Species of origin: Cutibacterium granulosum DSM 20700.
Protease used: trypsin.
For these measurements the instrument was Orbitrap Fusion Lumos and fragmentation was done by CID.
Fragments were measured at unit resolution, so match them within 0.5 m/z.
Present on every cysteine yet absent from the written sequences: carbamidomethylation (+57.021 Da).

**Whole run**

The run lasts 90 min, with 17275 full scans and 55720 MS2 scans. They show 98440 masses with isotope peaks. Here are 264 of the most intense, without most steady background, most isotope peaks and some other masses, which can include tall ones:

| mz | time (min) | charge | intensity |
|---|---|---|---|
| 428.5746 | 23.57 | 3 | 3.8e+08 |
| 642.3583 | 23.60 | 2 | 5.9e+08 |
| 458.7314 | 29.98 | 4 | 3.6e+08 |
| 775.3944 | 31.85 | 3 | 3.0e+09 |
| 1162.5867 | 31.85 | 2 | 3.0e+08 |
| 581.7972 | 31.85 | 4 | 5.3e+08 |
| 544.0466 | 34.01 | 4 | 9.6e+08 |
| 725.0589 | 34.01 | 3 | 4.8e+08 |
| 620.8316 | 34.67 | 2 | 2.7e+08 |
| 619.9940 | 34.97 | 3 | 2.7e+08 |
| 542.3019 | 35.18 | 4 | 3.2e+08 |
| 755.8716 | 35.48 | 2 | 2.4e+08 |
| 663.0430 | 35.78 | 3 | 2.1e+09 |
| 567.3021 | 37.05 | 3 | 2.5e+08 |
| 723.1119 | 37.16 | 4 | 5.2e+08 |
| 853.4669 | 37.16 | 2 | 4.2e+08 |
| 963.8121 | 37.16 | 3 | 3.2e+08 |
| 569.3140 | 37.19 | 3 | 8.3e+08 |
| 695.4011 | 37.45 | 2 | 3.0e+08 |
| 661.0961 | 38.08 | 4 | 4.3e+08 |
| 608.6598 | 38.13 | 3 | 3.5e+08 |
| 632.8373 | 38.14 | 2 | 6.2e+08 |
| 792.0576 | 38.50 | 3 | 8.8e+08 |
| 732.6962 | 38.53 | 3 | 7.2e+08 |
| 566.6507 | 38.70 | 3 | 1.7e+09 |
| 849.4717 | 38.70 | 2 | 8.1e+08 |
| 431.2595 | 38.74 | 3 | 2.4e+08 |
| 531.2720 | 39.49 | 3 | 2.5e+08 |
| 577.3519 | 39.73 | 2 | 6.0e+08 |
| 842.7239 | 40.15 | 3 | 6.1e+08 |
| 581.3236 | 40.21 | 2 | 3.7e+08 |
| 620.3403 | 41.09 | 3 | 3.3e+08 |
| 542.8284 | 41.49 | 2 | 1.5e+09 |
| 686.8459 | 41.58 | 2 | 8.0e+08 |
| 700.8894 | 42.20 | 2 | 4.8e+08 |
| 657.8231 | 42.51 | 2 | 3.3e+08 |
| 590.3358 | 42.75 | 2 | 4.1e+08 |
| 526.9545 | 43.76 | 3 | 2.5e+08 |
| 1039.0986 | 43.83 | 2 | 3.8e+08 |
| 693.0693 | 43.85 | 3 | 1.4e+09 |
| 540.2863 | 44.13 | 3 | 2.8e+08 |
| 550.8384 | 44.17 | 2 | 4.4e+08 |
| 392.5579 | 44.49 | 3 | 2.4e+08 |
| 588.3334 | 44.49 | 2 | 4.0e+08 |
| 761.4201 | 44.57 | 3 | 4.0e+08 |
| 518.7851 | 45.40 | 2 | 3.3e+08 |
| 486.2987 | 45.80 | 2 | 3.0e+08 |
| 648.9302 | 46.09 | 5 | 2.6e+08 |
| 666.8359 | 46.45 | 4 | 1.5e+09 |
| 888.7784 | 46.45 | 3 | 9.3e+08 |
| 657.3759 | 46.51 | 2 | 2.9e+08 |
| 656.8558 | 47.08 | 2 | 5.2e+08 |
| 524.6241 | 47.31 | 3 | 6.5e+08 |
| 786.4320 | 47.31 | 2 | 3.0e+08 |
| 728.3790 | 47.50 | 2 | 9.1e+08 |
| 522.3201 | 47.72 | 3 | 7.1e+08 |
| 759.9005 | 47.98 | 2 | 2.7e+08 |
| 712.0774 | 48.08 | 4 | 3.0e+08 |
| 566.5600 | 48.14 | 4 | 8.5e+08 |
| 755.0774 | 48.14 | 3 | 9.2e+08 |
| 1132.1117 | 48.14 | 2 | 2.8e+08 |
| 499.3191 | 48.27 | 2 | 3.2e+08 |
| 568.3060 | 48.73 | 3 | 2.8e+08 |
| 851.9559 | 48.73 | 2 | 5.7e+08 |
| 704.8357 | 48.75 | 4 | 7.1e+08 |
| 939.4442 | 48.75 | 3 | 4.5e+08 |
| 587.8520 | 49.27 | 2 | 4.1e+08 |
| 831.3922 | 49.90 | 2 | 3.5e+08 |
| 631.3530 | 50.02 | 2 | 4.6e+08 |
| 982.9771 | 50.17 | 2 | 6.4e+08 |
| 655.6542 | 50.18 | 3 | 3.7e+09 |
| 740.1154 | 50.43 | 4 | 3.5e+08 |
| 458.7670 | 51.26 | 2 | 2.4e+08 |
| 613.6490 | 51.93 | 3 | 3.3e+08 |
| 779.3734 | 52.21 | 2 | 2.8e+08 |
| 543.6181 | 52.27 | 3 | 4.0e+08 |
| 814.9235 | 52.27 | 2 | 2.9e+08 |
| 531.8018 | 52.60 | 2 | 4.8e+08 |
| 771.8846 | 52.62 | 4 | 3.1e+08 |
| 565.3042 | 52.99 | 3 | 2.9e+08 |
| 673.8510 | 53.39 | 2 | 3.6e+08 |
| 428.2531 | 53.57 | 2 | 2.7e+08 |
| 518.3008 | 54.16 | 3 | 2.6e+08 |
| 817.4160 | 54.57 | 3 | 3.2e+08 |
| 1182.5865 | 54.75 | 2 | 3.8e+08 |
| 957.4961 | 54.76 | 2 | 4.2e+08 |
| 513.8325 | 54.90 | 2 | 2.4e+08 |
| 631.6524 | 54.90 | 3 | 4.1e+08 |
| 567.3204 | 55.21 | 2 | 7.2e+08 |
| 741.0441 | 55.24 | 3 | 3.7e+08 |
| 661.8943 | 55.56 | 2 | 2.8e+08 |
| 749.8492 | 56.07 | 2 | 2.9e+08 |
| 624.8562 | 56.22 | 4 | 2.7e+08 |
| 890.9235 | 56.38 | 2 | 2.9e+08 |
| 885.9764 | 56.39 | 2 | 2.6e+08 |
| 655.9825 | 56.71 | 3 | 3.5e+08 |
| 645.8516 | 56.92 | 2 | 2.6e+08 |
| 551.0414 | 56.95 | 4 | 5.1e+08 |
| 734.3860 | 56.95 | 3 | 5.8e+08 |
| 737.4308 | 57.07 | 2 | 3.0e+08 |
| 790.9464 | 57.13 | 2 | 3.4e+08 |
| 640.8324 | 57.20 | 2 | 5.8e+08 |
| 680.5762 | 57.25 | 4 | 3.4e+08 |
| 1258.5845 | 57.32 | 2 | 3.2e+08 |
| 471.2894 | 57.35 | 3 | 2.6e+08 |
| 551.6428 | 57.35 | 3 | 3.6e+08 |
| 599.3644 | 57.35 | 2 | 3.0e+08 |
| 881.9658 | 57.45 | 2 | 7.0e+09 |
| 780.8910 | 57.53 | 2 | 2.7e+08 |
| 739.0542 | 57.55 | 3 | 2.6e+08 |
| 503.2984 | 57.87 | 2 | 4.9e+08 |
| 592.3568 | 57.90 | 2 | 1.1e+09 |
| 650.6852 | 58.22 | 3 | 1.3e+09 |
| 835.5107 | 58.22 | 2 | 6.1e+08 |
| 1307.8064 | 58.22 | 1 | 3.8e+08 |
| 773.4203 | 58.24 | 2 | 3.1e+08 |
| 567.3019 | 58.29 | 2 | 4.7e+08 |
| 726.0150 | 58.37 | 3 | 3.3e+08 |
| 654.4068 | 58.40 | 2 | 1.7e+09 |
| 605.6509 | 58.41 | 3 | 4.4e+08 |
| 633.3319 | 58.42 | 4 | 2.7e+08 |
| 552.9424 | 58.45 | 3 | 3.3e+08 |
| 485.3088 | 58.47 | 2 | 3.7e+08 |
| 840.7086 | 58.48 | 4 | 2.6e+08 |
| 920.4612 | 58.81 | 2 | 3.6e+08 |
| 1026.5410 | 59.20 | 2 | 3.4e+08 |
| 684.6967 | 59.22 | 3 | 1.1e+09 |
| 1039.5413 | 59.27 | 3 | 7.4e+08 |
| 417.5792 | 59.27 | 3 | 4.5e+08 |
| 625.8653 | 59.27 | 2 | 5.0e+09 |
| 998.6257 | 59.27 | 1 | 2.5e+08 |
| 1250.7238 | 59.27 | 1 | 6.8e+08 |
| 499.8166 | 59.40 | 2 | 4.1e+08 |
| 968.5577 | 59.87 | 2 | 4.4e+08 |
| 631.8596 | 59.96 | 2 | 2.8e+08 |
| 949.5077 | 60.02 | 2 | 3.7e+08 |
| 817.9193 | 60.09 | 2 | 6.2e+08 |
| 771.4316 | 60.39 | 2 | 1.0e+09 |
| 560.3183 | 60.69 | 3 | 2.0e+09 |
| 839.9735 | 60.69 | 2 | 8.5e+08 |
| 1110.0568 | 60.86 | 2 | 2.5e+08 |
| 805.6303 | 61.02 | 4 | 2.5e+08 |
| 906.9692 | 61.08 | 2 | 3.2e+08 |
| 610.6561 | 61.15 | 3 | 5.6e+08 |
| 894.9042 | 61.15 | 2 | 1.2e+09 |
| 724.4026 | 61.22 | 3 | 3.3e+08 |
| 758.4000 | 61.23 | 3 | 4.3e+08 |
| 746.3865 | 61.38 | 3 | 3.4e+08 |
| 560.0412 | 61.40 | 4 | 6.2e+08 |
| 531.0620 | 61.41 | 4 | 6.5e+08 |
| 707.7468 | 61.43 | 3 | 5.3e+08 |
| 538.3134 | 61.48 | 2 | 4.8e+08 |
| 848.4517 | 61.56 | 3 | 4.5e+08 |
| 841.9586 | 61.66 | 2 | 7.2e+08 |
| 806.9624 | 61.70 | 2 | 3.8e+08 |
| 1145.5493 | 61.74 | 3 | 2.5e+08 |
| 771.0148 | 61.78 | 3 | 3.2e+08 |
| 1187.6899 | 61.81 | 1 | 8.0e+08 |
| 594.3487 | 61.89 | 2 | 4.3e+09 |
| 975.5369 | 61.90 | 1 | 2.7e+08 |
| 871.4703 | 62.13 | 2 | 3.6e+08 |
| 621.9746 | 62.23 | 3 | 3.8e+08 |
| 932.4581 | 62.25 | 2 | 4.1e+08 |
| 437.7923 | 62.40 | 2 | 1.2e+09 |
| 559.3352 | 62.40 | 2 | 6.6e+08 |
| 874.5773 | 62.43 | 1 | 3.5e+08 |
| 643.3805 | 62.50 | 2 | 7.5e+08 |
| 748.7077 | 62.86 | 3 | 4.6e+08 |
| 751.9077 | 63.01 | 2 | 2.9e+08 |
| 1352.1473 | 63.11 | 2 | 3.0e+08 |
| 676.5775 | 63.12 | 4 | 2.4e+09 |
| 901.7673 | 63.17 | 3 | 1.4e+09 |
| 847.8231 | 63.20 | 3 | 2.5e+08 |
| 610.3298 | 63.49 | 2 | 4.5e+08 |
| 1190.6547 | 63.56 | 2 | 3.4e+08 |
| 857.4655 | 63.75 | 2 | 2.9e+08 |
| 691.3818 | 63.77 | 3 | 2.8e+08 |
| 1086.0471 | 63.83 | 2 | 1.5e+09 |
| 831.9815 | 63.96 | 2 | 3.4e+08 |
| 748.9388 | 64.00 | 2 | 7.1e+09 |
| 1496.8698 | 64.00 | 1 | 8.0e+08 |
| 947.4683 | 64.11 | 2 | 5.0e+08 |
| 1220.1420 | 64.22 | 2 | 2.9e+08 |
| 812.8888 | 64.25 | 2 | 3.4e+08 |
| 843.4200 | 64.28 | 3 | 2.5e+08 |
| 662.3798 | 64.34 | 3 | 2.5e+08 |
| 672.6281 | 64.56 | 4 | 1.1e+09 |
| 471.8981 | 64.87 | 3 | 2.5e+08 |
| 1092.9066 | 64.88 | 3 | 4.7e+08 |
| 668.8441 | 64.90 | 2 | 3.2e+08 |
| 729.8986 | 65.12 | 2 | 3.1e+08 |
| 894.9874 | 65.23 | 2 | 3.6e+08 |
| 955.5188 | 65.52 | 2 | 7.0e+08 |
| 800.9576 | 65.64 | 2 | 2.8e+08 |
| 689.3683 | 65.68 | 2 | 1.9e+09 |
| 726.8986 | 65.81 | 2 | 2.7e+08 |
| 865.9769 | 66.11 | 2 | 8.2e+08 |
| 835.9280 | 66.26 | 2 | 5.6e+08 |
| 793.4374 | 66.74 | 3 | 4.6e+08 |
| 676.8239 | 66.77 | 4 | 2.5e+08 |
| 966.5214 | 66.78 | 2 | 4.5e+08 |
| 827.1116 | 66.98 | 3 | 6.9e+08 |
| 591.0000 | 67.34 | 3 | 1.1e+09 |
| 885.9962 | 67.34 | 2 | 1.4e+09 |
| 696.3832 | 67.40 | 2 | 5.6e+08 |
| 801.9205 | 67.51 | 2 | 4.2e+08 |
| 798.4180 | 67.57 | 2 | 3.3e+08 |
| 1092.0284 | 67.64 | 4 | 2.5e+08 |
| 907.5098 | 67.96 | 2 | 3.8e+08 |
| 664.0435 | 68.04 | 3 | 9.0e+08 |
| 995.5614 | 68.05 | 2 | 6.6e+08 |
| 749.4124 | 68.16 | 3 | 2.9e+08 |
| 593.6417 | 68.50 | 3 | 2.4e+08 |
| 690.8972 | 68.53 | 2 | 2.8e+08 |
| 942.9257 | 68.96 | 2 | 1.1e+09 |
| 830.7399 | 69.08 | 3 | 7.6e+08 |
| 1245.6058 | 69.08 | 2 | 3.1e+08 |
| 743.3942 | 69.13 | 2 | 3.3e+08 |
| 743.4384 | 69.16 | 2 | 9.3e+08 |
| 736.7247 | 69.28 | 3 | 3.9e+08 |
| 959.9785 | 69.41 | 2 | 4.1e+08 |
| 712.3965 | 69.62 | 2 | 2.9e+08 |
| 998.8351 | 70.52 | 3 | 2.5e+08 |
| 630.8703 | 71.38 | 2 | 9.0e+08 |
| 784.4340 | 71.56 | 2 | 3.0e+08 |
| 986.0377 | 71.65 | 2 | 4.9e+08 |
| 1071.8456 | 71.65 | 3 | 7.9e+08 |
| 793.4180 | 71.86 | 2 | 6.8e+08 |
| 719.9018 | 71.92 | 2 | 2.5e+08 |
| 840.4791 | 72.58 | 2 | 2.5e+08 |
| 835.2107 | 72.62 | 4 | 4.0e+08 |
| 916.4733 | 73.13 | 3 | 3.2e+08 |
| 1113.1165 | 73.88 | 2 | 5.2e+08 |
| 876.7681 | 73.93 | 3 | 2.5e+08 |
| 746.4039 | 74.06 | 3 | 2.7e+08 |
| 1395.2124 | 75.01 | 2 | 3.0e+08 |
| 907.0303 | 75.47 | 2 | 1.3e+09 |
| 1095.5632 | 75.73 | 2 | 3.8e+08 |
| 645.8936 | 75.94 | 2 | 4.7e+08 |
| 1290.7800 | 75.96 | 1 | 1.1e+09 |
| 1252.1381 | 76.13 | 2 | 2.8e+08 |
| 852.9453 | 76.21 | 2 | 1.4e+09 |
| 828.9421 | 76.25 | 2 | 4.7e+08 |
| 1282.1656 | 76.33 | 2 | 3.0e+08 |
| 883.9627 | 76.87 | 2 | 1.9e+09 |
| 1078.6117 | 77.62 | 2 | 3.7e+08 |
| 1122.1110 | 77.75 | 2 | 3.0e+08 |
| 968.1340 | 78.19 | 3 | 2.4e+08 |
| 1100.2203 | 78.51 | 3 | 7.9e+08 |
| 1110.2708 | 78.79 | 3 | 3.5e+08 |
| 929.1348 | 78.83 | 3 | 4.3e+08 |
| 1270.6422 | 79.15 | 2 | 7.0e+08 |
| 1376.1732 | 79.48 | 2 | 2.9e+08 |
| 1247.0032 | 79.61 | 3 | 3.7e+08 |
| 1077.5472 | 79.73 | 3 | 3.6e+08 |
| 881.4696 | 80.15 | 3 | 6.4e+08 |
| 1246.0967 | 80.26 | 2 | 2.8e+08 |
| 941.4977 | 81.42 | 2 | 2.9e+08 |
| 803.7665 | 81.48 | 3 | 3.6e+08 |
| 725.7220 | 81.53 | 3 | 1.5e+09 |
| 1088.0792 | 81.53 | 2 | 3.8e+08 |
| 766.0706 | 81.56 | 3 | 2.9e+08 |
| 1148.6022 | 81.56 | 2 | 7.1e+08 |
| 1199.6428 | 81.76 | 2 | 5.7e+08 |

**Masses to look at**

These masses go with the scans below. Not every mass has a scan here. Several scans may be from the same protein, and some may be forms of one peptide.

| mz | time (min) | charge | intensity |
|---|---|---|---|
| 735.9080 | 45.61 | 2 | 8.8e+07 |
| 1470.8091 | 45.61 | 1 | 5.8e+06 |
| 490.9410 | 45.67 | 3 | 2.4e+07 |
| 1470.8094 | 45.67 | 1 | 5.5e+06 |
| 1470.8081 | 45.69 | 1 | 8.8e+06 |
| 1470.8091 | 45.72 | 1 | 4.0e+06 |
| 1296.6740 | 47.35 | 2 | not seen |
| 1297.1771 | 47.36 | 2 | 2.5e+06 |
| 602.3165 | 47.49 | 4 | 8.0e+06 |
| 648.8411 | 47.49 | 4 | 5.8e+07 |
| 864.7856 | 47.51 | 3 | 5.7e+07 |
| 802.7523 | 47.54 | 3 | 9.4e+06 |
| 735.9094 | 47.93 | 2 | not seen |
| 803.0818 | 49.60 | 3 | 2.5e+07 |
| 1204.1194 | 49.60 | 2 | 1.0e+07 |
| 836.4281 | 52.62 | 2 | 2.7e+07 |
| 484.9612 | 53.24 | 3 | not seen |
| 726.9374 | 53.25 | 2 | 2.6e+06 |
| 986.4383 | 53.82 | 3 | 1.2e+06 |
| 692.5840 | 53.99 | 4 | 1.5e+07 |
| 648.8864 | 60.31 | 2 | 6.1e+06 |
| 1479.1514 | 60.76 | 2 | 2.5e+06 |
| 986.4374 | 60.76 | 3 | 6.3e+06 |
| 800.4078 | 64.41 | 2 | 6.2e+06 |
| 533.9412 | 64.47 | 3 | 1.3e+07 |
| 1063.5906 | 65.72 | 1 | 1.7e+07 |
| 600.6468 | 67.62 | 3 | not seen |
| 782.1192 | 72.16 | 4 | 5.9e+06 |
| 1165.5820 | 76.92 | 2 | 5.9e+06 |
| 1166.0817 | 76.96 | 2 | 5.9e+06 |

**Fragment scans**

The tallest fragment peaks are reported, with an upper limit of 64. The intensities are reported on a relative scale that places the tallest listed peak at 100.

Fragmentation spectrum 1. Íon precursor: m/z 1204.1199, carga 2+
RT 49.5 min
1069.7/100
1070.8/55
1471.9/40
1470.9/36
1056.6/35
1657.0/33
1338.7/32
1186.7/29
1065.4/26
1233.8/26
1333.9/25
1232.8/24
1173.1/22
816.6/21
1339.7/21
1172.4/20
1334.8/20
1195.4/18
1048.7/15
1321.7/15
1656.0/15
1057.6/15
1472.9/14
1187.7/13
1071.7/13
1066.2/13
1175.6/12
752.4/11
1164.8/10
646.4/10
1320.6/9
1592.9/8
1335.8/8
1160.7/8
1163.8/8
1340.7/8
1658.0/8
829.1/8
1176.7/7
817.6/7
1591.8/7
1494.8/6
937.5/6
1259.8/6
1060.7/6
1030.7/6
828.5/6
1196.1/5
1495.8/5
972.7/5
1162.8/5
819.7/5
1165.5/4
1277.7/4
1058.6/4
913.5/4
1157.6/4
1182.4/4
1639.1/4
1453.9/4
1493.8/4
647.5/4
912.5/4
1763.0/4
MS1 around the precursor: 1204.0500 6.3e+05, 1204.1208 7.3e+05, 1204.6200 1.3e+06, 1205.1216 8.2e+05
Explained peaks:
646.4 y6
816.6 y8 +GI
972.7 y10 +GV
1069.7 y11 +P
1232.8 y12 +Y
1333.9 y13 +T
1470.9 y14 +H
1656.0 y16 +GK
828.5 y16²⁺
1065.4 y21²⁺
752.4 b7
937.5 b9 +GK
1175.6 b11 +HT
1338.7 b12 +Y
1591.8 b15 +PGV
1453.9 y14-NH3
1639.1 y16-NH3
1056.6 b10-H2O
1157.6 b11-H2O
1320.6 b12-H2O
1321.7 b12-NH3
1195.4 precursor-H2O²⁺
647.5 y6 13C
817.6 y8 13C
1070.8 y11 13C
1176.7 b11 13C
1334.8 y13 13C
1339.7 b12 13C
1471.9 y14 13C
1592.9 b15 13C
Best hit: YDSLASDGKHTYPGVGISLGLTR [probable, 90%]
Protein: Histidine--tRNA ligase (L860_04225, A0A9X5LV86)

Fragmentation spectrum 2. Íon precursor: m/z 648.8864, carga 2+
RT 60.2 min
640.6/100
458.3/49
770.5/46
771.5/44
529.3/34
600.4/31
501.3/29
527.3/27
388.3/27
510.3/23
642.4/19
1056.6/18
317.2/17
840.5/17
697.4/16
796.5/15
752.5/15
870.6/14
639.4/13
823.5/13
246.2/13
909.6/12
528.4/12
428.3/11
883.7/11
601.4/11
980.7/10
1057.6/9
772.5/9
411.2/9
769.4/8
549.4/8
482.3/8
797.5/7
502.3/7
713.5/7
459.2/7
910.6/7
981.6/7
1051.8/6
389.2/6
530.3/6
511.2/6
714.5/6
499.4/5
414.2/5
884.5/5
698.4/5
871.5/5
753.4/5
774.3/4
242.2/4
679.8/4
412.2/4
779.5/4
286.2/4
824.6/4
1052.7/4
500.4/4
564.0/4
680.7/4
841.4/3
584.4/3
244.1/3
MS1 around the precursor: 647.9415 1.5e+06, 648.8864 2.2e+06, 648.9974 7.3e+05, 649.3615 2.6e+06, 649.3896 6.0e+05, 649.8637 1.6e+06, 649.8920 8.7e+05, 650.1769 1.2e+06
Explained peaks:
246.2 y2 +AR
317.2 y3 +A
388.3 y4 +A
501.3 y5 +L
600.4 y6 +V
713.5 y7 +L
770.5 y8 +G
883.7 y9 +L
564.0 y11²⁺ +DQ
286.2 b3 +VAD
414.2 b4 +Q
527.3 b5 +L
584.4 b6 +G
697.4 b7 +L
796.5 b8 +V
909.6 b9 +L
980.7 b10 +A
1051.8 b11 +A
752.5 y8-H2O
510.3 b5-NH3
779.5 b8-NH3
499.4 a5
389.2 y4 13C
502.3 y5 13C
511.2 b5-NH3 13C
528.4 b5 13C
601.4 y6 13C
698.4 b7 13C
797.5 b8 13C
884.5 y9 13C
910.6 b9 13C
981.6 b10 13C
1052.7 b11 13C
Best hit: VADQLGLVLAAAR [secure, 99%]
Protein: Holliday junction branch migration complex subunit RuvB (ruvB, A0A9X5LUD2)

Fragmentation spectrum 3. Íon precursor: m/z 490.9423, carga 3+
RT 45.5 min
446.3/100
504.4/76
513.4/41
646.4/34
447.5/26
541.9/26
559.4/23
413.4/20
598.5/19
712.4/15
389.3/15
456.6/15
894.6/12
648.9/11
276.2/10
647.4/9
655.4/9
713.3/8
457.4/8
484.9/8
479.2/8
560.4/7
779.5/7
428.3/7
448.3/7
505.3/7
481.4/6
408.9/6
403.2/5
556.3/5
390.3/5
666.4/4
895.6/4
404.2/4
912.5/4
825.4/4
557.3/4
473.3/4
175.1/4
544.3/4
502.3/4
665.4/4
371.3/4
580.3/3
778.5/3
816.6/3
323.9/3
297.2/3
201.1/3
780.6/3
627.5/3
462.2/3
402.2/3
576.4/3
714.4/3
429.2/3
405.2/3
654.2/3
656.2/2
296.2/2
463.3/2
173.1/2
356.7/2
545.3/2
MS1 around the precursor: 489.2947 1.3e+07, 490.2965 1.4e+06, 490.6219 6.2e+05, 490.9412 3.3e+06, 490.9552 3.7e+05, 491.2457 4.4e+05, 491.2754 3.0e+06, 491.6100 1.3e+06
Relative to scan 1, the neutral mass is about 936.42 Da lighter. The peaks in common include that scan's y6 and y8. Shifted by that mass: scan 1's b12 to 402.2 (b3 here), b15 to 655.4 (b6 here).
Explained peaks:
175.1 y1 +R
276.2 y2 +T
389.3 y3 +L
446.3 y4 +G
559.4 y5 +L
646.4 y6 +S
816.6 y8 +GI
408.9 y8²⁺
402.2 b3 +HTY
556.3 b5 +PG
655.4 b6 +V
712.4 b7 +G
356.7 b7²⁺
825.4 b8 +I
413.4 b8²⁺
912.5 b9 +S
456.6 b9²⁺
513.4 b10²⁺ +L
541.9 b11²⁺ +G
598.5 b12²⁺ +L
648.9 b13²⁺ +T
428.3 y4-H2O
504.4 b10-H2O²⁺
390.3 y3 13C
447.5 y4 13C
560.4 y5 13C
647.4 y6 13C
656.2 b6 13C
713.3 b7 13C
Best hit: HTYPGVGISLGLTR [secure, 99%]
Protein: Histidine--tRNA ligase (L860_04225, A0A9X5LV86)

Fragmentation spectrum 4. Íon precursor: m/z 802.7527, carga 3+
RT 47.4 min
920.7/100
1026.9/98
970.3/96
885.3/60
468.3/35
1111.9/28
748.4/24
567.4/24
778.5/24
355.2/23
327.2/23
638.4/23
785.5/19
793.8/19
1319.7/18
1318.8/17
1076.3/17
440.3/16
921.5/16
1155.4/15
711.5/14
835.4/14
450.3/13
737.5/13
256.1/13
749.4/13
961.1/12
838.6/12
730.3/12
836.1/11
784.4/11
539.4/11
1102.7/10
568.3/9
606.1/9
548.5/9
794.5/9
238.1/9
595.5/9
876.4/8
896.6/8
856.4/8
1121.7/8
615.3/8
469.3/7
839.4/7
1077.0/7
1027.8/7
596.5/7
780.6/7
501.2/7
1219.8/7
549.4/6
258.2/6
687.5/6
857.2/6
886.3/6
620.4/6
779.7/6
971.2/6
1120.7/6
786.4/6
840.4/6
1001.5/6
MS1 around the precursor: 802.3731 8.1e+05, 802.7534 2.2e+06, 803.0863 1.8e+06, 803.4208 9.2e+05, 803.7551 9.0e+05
Explained peaks:
711.5 y6
548.5 y9²⁺ +REV
606.1 y10²⁺ +D
778.5 y13²⁺ +TED
835.4 y14²⁺ +N
885.3 y15²⁺ +V
920.7 y16²⁺ +A
970.3 y17²⁺ +V
1026.9 y18²⁺ +L
1076.3 y19²⁺ +V
1111.9 y20²⁺ +A
1155.4 y21²⁺ +S
256.1 b3 +PSA
355.2 b4 +V
468.3 b5 +L
567.4 b6 +V
638.4 b7 +A
737.5 b8 +V
921.5 y8-H2O
961.1 y17-H2O²⁺
1102.7 y20-H2O²⁺
238.1 b3-H2O
450.3 b5-H2O
620.4 b7-H2O
327.2 a4
440.3 a5
539.4 a6
469.3 b5 13C
568.3 b6 13C
Best hit: PSAVLVAVNTEDDREVSQHIAR [secure, 99%]
Protein: Histidine--tRNA ligase (L860_04225, A0A9X5LV86)

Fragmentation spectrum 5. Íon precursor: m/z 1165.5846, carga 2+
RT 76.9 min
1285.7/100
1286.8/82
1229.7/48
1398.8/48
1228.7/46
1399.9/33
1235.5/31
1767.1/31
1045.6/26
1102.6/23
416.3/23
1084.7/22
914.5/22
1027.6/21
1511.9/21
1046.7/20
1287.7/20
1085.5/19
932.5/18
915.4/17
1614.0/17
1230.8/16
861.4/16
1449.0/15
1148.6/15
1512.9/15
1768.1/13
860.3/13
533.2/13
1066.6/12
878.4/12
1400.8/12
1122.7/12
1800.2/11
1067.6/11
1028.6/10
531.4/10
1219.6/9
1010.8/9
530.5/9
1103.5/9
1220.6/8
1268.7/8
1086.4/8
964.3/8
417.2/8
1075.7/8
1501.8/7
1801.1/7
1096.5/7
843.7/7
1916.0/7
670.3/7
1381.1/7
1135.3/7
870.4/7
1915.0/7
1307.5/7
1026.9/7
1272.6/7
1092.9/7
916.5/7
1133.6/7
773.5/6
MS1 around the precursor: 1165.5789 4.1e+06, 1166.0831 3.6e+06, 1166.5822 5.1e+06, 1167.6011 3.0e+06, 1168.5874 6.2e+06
Explained peaks:
416.3 y4
531.4 y5 +D
1228.7 y12
1285.7 y13 +G
1398.8 y14 +L
1511.9 y15 +I
932.5 b8
1045.6 b9 +L
1102.6 b10 +G
1915.0 b18
1268.7 y13-NH3
914.5 b8-H2O
1027.6 b9-H2O
1084.7 b10-H2O
1028.6 b9-H2O 13C
1046.7 b9 13C
1085.5 b10-H2O 13C
1103.5 b10 13C
1286.8 y13 13C
1399.9 y14 13C
1512.9 y15 13C
1916.0 b18 13C
Best hit: TSDLDWTILGPGTLTLDDPSGR [probable, 90%]
Protein: NAD dependent epimerase/dehydratase family protein (H641_04341, U1EZ95)

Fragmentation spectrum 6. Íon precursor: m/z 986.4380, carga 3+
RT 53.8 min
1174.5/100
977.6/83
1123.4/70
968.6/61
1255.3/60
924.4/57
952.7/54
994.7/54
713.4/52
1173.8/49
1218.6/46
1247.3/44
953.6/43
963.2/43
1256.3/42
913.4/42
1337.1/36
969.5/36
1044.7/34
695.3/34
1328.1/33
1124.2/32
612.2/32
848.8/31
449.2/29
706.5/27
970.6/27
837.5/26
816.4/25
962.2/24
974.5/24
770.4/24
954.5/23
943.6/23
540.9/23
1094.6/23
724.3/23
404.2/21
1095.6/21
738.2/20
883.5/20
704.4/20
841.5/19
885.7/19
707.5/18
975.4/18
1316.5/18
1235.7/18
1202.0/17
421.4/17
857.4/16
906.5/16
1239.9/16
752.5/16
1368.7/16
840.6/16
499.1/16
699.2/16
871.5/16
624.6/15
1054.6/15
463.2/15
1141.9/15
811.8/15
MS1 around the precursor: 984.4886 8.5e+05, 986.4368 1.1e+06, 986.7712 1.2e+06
Explained peaks:
463.2 y5
924.4 y10
724.3 y15²⁺
848.8 y17²⁺ +TM[Oxidation]
994.7 y19²⁺ +YE
1094.6 y21²⁺ +TV
1123.4 y22²⁺ +G
1173.8 y23²⁺ +T
1255.3 y24²⁺ +Y
449.2 b4
612.2 b5 +Y
713.4 b6 +T
952.7 b17²⁺
1316.5 y14-H2O
695.3 b6-H2O
Best hit: GLDYYTGTVYETM[Oxidation]LSGHESMGSVSSGGR [secure, 99%]
Protein: Histidine--tRNA ligase (L860_04225, A0A9X5LV86)

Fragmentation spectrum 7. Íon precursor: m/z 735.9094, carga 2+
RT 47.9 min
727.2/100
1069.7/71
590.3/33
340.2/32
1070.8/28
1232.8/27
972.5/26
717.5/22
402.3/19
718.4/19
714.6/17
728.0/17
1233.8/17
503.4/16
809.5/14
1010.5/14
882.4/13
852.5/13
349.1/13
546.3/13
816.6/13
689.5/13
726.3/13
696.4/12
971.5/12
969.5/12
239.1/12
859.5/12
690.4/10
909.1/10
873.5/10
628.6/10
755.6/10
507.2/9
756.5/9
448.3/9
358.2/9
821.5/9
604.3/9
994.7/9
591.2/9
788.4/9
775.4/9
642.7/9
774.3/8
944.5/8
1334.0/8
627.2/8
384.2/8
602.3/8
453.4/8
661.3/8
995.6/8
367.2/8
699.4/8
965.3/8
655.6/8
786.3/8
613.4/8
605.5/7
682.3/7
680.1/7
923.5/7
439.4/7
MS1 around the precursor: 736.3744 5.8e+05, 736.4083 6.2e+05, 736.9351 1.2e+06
Same neutral mass as scan 3, in a different charge state, but 2 min later. The peaks in common include that scan's b3, b6 and y8.
Explained peaks:
816.6 y8
1069.7 y11 +PGV
1232.8 y12 +Y
1334.0 y13 +T
239.1 b2 +HT
402.3 b3 +Y
655.6 b6 +PGV
384.2 b3-H2O
727.2 precursor-H2O²⁺
1070.8 y11 13C
1233.8 y12 13C
Best hit: HTYPGVGISLGLTR [probable, 90%]
Protein: Histidine--tRNA ligase (L860_04225, A0A9X5LV86)

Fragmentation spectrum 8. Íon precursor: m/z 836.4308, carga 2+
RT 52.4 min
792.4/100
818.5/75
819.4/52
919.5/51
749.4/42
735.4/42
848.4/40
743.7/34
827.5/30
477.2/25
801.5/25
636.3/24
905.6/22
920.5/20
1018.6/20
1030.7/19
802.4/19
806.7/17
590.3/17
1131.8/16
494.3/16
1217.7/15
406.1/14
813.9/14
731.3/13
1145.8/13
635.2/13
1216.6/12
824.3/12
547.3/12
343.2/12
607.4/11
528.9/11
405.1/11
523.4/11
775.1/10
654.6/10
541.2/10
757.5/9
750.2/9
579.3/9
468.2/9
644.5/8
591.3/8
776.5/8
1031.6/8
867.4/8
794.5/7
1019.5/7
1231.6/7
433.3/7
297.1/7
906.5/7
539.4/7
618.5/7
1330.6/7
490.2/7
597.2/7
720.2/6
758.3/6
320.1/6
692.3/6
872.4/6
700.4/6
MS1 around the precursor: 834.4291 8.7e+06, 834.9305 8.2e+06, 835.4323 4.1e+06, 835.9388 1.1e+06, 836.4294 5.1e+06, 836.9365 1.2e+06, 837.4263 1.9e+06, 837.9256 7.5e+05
Explained peaks:
405.1 y3 +DDR
635.2 y5 +TE
749.4 y6 +N
848.4 y7 +V
919.5 y8 +A
1018.6 y9 +V
1131.8 y10 +L
743.7 y14²⁺
654.6 b7
523.4 b6-H2O
905.6 b10-H2O
343.2 a4
827.5 precursor-H2O²⁺
750.2 y6 13C
906.5 b10-H2O 13C
920.5 y8 13C
1019.5 y9 13C
Best hit: SVPSAVLVAVNTEDDR [secure, 99%]
Protein: Histidine--tRNA ligase (L860_04225, A0A9X5LV86)

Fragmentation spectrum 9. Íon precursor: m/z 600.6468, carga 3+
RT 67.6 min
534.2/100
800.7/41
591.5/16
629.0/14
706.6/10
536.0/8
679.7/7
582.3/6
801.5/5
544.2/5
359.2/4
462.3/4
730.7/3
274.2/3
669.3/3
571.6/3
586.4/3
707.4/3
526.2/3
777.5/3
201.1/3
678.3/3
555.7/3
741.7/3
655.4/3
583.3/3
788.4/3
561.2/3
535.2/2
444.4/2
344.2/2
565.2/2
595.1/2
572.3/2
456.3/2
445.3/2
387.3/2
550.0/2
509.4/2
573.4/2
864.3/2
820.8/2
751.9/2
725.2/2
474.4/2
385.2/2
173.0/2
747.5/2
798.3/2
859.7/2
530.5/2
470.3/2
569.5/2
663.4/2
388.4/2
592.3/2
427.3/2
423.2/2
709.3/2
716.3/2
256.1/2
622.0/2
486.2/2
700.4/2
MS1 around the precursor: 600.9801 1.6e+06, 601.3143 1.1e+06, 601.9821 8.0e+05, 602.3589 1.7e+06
Explained peaks:
274.2 y2 +VR
462.3 y9²⁺
536.0 y10²⁺ +F
629.0 y11²⁺ +W
751.9 y13²⁺ +FV
800.7 y14²⁺ +P
534.2 y14³⁺
201.1 b2 +SI
Best hit: SIPFVWFPGSVHDGVR [secure, 99%]
Protein: Histidine--tRNA ligase (L860_04225, A0A9X5LV86)

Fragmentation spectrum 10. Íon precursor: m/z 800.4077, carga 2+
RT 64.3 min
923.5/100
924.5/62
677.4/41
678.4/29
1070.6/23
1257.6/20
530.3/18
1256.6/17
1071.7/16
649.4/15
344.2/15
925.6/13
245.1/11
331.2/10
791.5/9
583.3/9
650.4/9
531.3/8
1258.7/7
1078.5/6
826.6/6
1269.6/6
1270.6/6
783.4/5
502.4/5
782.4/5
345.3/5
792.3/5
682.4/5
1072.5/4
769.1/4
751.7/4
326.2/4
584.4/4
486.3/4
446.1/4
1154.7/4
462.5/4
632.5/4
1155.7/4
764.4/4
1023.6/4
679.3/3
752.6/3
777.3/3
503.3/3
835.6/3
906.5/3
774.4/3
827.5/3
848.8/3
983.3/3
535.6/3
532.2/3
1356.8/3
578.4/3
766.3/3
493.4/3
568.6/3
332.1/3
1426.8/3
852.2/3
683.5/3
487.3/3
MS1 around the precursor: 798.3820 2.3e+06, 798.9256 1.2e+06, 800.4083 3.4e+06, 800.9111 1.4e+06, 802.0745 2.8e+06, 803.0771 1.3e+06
Explained peaks:
331.2 y3 +GVR
446.1 y4 +D
583.3 y5 +H
682.4 y6 +V
923.5 y9 +PGS
1070.6 y10 +F
1256.6 y11 +W
245.1 b2 +PF
344.2 b3 +V
530.3 b4 +W
677.4 b5 +F
774.4 b6 +P
1154.7 b10
1269.6 b11 +D
906.5 y9-NH3
326.2 b3-H2O
502.4 a4
649.4 a5
791.5 precursor-H2O²⁺
531.3 b4 13C
584.4 y5 13C
683.5 y6 13C
924.5 y9 13C
1071.7 y10 13C
1270.6 b11 13C
Best hit: PFVWFPGSVHDGVR [secure, 99%]
Protein: Histidine--tRNA ligase (L860_04225, A0A9X5LV86)

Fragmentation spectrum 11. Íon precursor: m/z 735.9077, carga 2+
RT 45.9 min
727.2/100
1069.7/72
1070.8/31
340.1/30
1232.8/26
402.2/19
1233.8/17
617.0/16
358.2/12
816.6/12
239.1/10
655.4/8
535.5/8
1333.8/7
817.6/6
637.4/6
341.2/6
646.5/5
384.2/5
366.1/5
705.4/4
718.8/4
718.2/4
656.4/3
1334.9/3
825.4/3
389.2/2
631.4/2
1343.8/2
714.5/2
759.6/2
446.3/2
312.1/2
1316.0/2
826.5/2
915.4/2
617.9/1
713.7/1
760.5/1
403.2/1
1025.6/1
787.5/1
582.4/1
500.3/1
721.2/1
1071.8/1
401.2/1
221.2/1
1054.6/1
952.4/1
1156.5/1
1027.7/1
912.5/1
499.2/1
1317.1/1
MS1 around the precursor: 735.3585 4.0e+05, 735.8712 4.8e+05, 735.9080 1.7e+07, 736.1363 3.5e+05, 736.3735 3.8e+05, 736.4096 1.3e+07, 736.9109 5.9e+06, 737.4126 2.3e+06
Same precursor as scan 7, but 2 min earlier. The peaks in common include scan 7's b2, b3, b6, y8, y11, y12 and y13.
Explained peaks:
389.2 y3 +LTR
646.5 y6 +SLG
759.6 y7 +I
816.6 y8 +G
1069.7 y11 +PGV
535.5 y11²⁺
1232.8 y12 +Y
617.0 y12²⁺
1333.8 y13 +T
239.1 b2 +HT
402.2 b3 +Y
655.4 b6 +PGV
825.4 b8 +GI
912.5 b9 +S
1025.6 b10 +L
221.2 b2-H2O
384.2 b3-H2O
637.4 b6-H2O
727.2 precursor-H2O²⁺
403.2 b3 13C
656.4 b6 13C
817.6 y8 13C
826.5 b8 13C
1070.8 y11 13C
1233.8 y12 13C
1334.9 y13 13C
Best hit: HTYPGVGISLGLTR [secure, 99%]
Protein: Histidine--tRNA ligase (L860_04225, A0A9X5LV86)

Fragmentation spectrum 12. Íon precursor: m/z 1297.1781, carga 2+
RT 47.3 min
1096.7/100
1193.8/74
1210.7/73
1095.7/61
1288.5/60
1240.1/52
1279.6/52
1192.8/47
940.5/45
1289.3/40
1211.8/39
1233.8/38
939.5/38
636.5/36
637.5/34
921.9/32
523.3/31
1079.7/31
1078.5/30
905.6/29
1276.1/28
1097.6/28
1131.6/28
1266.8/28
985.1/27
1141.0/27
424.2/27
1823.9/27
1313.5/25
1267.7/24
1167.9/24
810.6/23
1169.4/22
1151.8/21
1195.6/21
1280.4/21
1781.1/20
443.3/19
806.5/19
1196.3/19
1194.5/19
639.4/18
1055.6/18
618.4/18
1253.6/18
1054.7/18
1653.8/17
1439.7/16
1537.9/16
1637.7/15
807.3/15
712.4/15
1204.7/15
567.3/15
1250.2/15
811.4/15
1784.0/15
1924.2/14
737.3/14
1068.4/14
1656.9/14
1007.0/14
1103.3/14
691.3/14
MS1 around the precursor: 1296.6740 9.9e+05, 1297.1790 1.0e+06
Explained peaks:
810.6 y7
939.5 y8 +E
1095.7 y9 +R
1210.7 y10 +D
1253.6 y23²⁺
1653.8 b16
985.1 b19²⁺ +EVS
424.2 b5-H2O
523.3 b6-H2O
636.5 b7-H2O
806.5 b9-H2O
905.6 b10-H2O
1288.5 precursor-NH3²⁺
1211.8 y10 13C
Best hit: SVPSAVLVAVNTEDDREVSQHIAR at M+1 [probable, 85%]
Protein: Histidine--tRNA ligase (L860_04225, A0A9X5LV86)

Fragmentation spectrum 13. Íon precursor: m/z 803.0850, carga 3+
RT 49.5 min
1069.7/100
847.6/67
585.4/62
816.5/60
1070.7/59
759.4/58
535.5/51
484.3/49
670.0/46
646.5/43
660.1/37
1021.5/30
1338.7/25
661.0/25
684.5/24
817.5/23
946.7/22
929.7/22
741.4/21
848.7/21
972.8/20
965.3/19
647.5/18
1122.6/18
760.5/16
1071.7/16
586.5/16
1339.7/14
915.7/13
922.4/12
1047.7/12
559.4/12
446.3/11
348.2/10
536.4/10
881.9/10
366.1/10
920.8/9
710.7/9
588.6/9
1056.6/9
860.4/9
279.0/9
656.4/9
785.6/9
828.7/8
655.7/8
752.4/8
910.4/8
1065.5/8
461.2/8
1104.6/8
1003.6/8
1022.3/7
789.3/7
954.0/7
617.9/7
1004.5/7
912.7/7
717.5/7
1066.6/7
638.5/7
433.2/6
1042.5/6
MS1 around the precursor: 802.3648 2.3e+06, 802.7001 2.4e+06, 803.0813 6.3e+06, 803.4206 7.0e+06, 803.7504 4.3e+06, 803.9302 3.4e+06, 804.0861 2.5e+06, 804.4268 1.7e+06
Same neutral mass as scan 1, in a different charge state and at about the same time. Recurring here: that scan's b7, b12, y6, y8, y11, y16²⁺ and y21²⁺.
Explained peaks:
446.3 y4
559.4 y5 +L
646.5 y6 +S
759.4 y7 +I
816.5 y8 +G
915.7 y9 +V
1069.7 y11 +PG
535.5 y11²⁺
828.7 y16²⁺
929.7 y18²⁺ +SD
965.3 y19²⁺ +A
1021.5 y20²⁺ +L
1065.5 y21²⁺ +S
710.7 y21³⁺
1122.6 y22²⁺ +D
279.0 b2 +YD
366.1 b3 +S
752.4 b7
588.6 b11²⁺
1338.7 b12 +Y
670.0 b12²⁺
881.9 b17²⁺
920.8 y18-H2O²⁺
348.2 b3-H2O
461.2 b4-H2O
972.8 y10 or b19-H2O²⁺
647.5 y6 13C
760.5 y7 13C
817.5 y8 13C
1070.7 y11 13C
1339.7 b12 13C
Best hit: YDSLASDGKHTYPGVGISLGLTR [secure, 99%]
Protein: Histidine--tRNA ligase (L860_04225, A0A9X5LV86)

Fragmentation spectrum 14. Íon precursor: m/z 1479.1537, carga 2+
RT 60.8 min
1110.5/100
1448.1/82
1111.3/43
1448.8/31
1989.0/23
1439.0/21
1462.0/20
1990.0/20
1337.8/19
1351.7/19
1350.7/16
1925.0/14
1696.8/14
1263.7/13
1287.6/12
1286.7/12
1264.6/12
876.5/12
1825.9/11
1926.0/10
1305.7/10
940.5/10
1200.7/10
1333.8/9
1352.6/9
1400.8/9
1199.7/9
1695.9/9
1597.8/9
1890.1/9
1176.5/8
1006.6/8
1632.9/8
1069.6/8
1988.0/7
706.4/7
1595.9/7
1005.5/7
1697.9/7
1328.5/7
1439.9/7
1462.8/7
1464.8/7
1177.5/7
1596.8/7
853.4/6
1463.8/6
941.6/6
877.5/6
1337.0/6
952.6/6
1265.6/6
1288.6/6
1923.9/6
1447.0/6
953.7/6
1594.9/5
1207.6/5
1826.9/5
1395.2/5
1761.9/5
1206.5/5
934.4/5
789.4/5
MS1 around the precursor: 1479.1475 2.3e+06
Explained peaks:
706.4 y8
940.5 y10 +SM[Oxidation]
1069.6 y11 +E
1206.5 y12 +H
1263.7 y13 +G
1350.7 y14 +S
1594.9 y16 +ML
1695.9 y17 +T
1988.0 y19 +YE
952.6 b9-H2O
941.6 y10 13C
1264.6 y13 13C
Best hit: GLDYYTGTVYETMLSGHESM[Oxidation]GSVSSGGR [probable, 90%]
Protein: Histidine--tRNA ligase (L860_04225, A0A9X5LV86)

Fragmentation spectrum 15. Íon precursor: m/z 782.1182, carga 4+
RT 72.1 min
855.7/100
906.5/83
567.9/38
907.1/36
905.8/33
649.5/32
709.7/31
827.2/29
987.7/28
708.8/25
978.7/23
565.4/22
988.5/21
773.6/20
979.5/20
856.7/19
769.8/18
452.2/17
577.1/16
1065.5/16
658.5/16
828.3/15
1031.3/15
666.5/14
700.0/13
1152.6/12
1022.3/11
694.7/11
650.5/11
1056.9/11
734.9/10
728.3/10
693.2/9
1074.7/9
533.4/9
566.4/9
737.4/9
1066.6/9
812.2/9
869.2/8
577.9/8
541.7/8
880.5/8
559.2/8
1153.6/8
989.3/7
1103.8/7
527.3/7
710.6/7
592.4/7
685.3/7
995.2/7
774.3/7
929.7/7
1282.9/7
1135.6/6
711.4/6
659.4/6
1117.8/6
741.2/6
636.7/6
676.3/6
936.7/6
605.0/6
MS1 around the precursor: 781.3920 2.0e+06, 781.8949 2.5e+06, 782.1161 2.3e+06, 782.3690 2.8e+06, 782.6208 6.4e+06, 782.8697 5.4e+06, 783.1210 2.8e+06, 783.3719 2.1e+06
Explained peaks: nothing assigned
Best hit: unidentified

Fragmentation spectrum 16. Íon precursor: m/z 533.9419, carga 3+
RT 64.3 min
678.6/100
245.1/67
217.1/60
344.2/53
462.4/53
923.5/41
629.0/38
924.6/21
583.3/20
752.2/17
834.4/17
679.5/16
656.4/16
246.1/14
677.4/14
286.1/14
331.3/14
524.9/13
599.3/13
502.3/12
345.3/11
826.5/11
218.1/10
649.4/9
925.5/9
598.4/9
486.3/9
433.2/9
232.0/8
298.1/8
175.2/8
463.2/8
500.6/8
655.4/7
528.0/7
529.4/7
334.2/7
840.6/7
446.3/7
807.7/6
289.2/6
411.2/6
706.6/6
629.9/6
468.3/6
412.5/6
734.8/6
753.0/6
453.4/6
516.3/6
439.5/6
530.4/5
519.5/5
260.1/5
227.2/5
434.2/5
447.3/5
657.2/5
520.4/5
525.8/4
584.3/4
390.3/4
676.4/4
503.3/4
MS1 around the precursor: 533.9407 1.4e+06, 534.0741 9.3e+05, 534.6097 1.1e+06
Same neutral mass as scan 10, in a different charge state and at about the same time. Recurring here: scan 10's b2, b3, b5, y3, y4, y5 and y9.
Explained peaks:
175.2 y1 +R
331.3 y3 +GV
446.3 y4 +D
583.3 y5 +H
826.5 y8 +GSV
923.5 y9 +P
462.4 y9²⁺
629.0 y11²⁺ +WF
678.6 y12²⁺ +V
752.2 y13²⁺ +F
245.1 b2 +PF
344.2 b3 +V
677.4 b5 +WF
227.2 b2-H2O
217.1 a2
584.3 y5 13C
924.6 y9 13C
Best hit: PFVWFPGSVHDGVR [secure, 99%]
Protein: Histidine--tRNA ligase (L860_04225, A0A9X5LV86)

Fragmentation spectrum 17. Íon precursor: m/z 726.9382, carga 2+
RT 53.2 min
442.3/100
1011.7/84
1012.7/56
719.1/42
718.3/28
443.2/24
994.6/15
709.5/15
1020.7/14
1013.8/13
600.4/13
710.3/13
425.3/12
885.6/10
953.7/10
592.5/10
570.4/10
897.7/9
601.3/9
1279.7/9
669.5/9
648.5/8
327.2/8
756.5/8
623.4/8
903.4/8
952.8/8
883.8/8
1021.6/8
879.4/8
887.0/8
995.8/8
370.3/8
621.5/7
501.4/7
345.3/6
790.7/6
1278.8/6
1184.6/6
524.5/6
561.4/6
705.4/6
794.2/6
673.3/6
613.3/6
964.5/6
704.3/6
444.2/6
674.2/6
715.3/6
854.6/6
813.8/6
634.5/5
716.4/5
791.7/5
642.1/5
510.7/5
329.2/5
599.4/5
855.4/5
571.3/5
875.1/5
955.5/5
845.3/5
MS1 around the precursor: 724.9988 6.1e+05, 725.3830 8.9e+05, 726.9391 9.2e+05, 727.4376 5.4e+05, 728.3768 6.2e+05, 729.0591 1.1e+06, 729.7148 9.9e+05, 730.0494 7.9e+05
Relative to scan 2, the neutral mass is about 156.10 Da heavier. Shared peaks include that scan's y5, y6 and y9. Moved by the same mass: scan 2's b3 to 442.3 (b4 here), b4 to 570.4 (b5 here).
Explained peaks:
501.4 y5
600.4 y6 +V
883.8 y9 +LGL
1011.7 y10 +Q
599.4 y12²⁺ +AD
327.2 b3 +RVA
442.3 b4 +D
570.4 b5 +Q
370.3 y4-H2O
994.6 y10-NH3
1279.7 y13-NH3
425.3 b4-NH3
718.3 precursor-H2O²⁺
443.2 b4 13C
995.8 y10-NH3 13C
1012.7 y10 13C
Best hit: RVADQLGLVLAAAR [secure, 99%]
Protein: Holliday junction branch migration complex subunit RuvB (ruvB, A0A9X5LUD2)

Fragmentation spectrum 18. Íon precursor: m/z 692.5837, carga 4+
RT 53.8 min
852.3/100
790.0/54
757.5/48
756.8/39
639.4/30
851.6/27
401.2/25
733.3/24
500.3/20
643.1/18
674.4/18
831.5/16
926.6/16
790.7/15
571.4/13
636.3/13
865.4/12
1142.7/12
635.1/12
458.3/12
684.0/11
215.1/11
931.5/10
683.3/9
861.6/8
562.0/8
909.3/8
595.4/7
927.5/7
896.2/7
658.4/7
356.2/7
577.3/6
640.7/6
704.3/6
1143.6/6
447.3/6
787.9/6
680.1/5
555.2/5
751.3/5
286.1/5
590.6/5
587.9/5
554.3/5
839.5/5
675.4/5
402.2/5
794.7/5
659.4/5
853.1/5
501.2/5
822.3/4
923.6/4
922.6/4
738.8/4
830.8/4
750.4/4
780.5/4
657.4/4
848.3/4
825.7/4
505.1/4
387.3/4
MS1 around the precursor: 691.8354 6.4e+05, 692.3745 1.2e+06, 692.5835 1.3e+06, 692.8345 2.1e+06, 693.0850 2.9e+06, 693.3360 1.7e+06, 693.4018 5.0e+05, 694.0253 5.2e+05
Explained peaks: nothing assigned
Best hit: no reliable match

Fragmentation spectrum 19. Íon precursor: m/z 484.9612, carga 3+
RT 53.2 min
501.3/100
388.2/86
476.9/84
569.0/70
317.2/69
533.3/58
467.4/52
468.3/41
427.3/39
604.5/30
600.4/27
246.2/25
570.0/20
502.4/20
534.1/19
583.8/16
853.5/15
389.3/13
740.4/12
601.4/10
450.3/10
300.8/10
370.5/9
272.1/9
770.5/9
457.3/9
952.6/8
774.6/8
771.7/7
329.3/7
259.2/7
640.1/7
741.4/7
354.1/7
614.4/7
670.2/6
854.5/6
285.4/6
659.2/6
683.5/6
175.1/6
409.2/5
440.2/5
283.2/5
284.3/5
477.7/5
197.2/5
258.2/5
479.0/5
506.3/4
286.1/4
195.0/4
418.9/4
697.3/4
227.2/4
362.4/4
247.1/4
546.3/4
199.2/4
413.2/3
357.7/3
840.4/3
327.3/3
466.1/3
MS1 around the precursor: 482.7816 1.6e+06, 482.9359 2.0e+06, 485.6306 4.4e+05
The same neutral mass as scan 17, in a different charge state and at about the same time. Recurring here: scan 17's b3, y5 and y6.
Explained peaks:
175.1 y1 +R
246.2 y2 +A
317.2 y3 +A
388.2 y4 +A
501.3 y5 +L
600.4 y6 +V
300.8 y6²⁺
770.5 y8 +GL
506.3 y10²⁺ +QL
327.3 b3 +RVA
683.5 b6 +DQL
740.4 b7 +G
853.5 b8 +L
427.3 b8²⁺
952.6 b9 +V
476.9 b9²⁺
533.3 b10²⁺ +L
569.0 b11²⁺ +A
604.5 b12²⁺ +A
389.3 y4 13C
502.4 y5 13C
601.4 y6 13C
741.4 b7 13C
854.5 b8 13C
Best hit: RVADQLGLVLAAAR [secure, 99%]
Protein: Holliday junction branch migration complex subunit RuvB (ruvB, A0A9X5LUD2)

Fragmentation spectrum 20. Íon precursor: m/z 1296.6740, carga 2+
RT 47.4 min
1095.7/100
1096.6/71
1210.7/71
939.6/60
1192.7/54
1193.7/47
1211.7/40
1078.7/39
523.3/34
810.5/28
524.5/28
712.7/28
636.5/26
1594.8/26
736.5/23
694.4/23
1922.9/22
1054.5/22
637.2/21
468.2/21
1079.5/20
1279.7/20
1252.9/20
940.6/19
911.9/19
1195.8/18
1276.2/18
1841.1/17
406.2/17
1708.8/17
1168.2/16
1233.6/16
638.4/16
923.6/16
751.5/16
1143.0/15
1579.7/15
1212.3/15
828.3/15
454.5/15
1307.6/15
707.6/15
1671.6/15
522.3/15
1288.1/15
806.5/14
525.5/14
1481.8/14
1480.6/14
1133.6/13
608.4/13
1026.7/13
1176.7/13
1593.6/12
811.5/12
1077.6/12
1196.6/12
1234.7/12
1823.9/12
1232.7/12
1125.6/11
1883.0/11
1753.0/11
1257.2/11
Explained peaks:
810.5 y7
939.6 y8 +E
1095.7 y9 +R
1210.7 y10 +D
1026.7 y18²⁺
923.6 b10
694.4 y6-NH3
1077.6 y9-H2O
1078.7 y9-NH3
1192.7 y10-H2O
1307.6 y11-H2O
523.3 b6-H2O
636.5 b7-H2O
806.5 b9-H2O
1480.6 b15-NH3
811.5 y7 13C
940.6 y8 13C
1079.5 y9-NH3 13C
1096.6 y9 13C
1193.7 y10-H2O 13C
1211.7 y10 13C
1481.8 b15-NH3 13C
Best hit: SVPSAVLVAVNTEDDREVSQHIAR [probable, 90%]
Protein: Histidine--tRNA ligase (L860_04225, A0A9X5LV86)

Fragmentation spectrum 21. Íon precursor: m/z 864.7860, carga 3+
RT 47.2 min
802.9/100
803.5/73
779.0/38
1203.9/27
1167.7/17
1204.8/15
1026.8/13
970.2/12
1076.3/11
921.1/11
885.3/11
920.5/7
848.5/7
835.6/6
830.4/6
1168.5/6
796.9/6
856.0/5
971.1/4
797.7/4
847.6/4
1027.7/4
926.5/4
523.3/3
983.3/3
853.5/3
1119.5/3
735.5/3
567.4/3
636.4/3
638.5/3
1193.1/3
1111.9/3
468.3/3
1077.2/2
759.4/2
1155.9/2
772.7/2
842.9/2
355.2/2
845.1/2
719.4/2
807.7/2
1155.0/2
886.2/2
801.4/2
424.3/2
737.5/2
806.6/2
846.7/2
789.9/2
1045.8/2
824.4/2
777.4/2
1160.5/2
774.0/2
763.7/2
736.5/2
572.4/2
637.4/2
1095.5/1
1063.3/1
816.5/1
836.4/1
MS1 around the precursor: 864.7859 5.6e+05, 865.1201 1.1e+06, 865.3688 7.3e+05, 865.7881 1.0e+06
Relative to scan 4, the neutral mass is about 186.10 Da heavier. The two peak together, so the shorter may have broken off the longer in the ion source. Recurring here: scan 4's y14²⁺, y15²⁺, y16²⁺, y17²⁺, y18²⁺, y19²⁺ and y21²⁺.
Explained peaks:
835.6 y14²⁺
885.3 y15²⁺ +V
920.5 y16²⁺ +A
970.2 y17²⁺ +V
1026.8 y18²⁺ +L
1076.3 y19²⁺ +V
1155.0 y21²⁺ +SA
1203.9 y22²⁺ +P
802.9 y22³⁺
424.3 b5-H2O
523.3 b6-H2O
636.4 b7-H2O
637.4 b7-H2O 13C
Best hit: SVPSAVLVAVNTEDDREVSQHIAR [probable, 90%]
Protein: Histidine--tRNA ligase (L860_04225, A0A9X5LV86)

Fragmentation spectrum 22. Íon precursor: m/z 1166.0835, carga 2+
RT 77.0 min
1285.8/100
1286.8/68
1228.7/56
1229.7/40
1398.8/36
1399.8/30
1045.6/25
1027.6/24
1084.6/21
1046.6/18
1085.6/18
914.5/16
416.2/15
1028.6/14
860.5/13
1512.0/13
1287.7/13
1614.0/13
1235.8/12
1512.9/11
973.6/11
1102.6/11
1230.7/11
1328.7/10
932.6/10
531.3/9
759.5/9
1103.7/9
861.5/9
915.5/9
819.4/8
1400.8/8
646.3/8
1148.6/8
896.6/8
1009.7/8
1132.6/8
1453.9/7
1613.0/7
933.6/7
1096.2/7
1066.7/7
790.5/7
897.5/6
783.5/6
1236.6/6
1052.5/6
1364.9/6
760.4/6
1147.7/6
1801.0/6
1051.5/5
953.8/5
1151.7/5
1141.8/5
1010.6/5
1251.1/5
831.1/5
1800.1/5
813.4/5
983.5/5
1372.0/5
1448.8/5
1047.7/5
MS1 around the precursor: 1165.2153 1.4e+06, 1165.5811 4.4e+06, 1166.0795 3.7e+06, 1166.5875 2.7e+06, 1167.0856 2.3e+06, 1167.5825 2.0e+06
Explained peaks:
416.2 y4
531.3 y5 +D
646.3 y6 +D
759.5 y7 +L
860.5 y8 +T
973.6 y9 +L
1228.7 y12 +PGT
1285.8 y13 +G
1398.8 y14 +L
1512.0 y15 +I
1613.0 y16 +T
819.4 b7
932.6 b8 +I
1045.6 b9 +L
1102.6 b10 +G
1800.1 b17
914.5 b8-H2O
1027.6 b9-H2O
1084.6 b10-H2O
1453.9 b14-NH3
760.4 y7 13C
861.5 y8 13C
915.5 b8-H2O 13C
933.6 b8 13C
1028.6 b9-H2O 13C
1046.6 b9 13C
1085.6 b10-H2O 13C
1103.7 b10 13C
1229.7 y12 13C
1286.8 y13 13C
1399.8 y14 13C
1512.9 y15 13C
1801.0 b17 13C
Best hit: TSDLDWTILGPGTLTLDDPSGR at M+1 [secure, 99%]
Protein: NAD dependent epimerase/dehydratase family protein (H641_04341, U1EZ95)

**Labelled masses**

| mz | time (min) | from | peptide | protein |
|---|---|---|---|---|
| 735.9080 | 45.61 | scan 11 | HTYPGVGISLGLTR | Histidine--tRNA ligase (A0A9X5LV86) |
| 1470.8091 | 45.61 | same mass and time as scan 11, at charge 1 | HTYPGVGISLGLTR | Histidine--tRNA ligase (A0A9X5LV86) |
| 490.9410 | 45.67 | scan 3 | HTYPGVGISLGLTR | Histidine--tRNA ligase (A0A9X5LV86) |
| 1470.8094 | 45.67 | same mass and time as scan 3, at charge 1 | HTYPGVGISLGLTR | Histidine--tRNA ligase (A0A9X5LV86) |
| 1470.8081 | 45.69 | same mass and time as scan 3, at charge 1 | HTYPGVGISLGLTR | Histidine--tRNA ligase (A0A9X5LV86) |
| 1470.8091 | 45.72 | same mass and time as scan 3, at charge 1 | HTYPGVGISLGLTR | Histidine--tRNA ligase (A0A9X5LV86) |
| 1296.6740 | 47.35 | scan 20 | SVPSAVLVAVNTEDDREVSQHIAR | Histidine--tRNA ligase (A0A9X5LV86) |
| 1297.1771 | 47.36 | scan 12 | SVPSAVLVAVNTEDDREVSQHIAR at M+1 | Histidine--tRNA ligase (A0A9X5LV86) |
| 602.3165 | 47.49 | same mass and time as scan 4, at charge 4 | PSAVLVAVNTEDDREVSQHIAR | Histidine--tRNA ligase (A0A9X5LV86) |
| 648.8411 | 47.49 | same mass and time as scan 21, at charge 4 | SVPSAVLVAVNTEDDREVSQHIAR | Histidine--tRNA ligase (A0A9X5LV86) |
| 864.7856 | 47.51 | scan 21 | SVPSAVLVAVNTEDDREVSQHIAR | Histidine--tRNA ligase (A0A9X5LV86) |
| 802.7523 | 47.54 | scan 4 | PSAVLVAVNTEDDREVSQHIAR | Histidine--tRNA ligase (A0A9X5LV86) |
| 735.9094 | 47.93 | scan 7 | HTYPGVGISLGLTR | Histidine--tRNA ligase (A0A9X5LV86) |
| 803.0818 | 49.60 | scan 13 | YDSLASDGKHTYPGVGISLGLTR | Histidine--tRNA ligase (A0A9X5LV86) |
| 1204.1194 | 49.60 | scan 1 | YDSLASDGKHTYPGVGISLGLTR | Histidine--tRNA ligase (A0A9X5LV86) |
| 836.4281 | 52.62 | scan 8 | SVPSAVLVAVNTEDDR | Histidine--tRNA ligase (A0A9X5LV86) |
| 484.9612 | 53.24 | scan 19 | RVADQLGLVLAAAR | ruvB |
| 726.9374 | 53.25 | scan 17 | RVADQLGLVLAAAR | ruvB |
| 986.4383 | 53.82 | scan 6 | GLDYYTGTVYETM[Oxidation]LSGHESMGSVSSGGR | Histidine--tRNA ligase (A0A9X5LV86) |
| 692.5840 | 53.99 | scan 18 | no label | - |
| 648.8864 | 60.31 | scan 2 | VADQLGLVLAAAR | ruvB |
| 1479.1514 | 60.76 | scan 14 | GLDYYTGTVYETMLSGHESM[Oxidation]GSVSSGGR | Histidine--tRNA ligase (A0A9X5LV86) |
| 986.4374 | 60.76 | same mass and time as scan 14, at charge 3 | GLDYYTGTVYETMLSGHESM[Oxidation]GSVSSGGR | Histidine--tRNA ligase (A0A9X5LV86) |
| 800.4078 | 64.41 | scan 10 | PFVWFPGSVHDGVR | Histidine--tRNA ligase (A0A9X5LV86) |
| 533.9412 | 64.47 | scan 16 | PFVWFPGSVHDGVR | Histidine--tRNA ligase (A0A9X5LV86) |
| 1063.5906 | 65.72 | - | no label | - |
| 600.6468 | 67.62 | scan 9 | SIPFVWFPGSVHDGVR | Histidine--tRNA ligase (A0A9X5LV86) |
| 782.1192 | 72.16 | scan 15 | no label | - |
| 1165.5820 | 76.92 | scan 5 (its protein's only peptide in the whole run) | TSDLDWTILGPGTLTLDDPSGR | NAD dependent epimerase/dehydratase family protein (U1EZ95) (rests on one peptide) |
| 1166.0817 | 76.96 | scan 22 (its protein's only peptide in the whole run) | TSDLDWTILGPGTLTLDDPSGR at M+1 | NAD dependent epimerase/dehydratase family protein (U1EZ95) (rests on one peptide) |

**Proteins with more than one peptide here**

- Scans 1, 3, 4, 6, 7, 8, 9, 10, 11, 12, 13, 14, 16, 20 and 21: 8 peptides of Histidine--tRNA ligase (L860_04225, A0A9X5LV86). These scans cover residues 285-335, 351-374 and 403-418 of its 454 residues.
- Scans 2, 17 and 19: 2 peptides of Holliday junction branch migration complex subunit RuvB (ruvB, A0A9X5LUD2). These scans cover residues 34-47 of its 338 residues.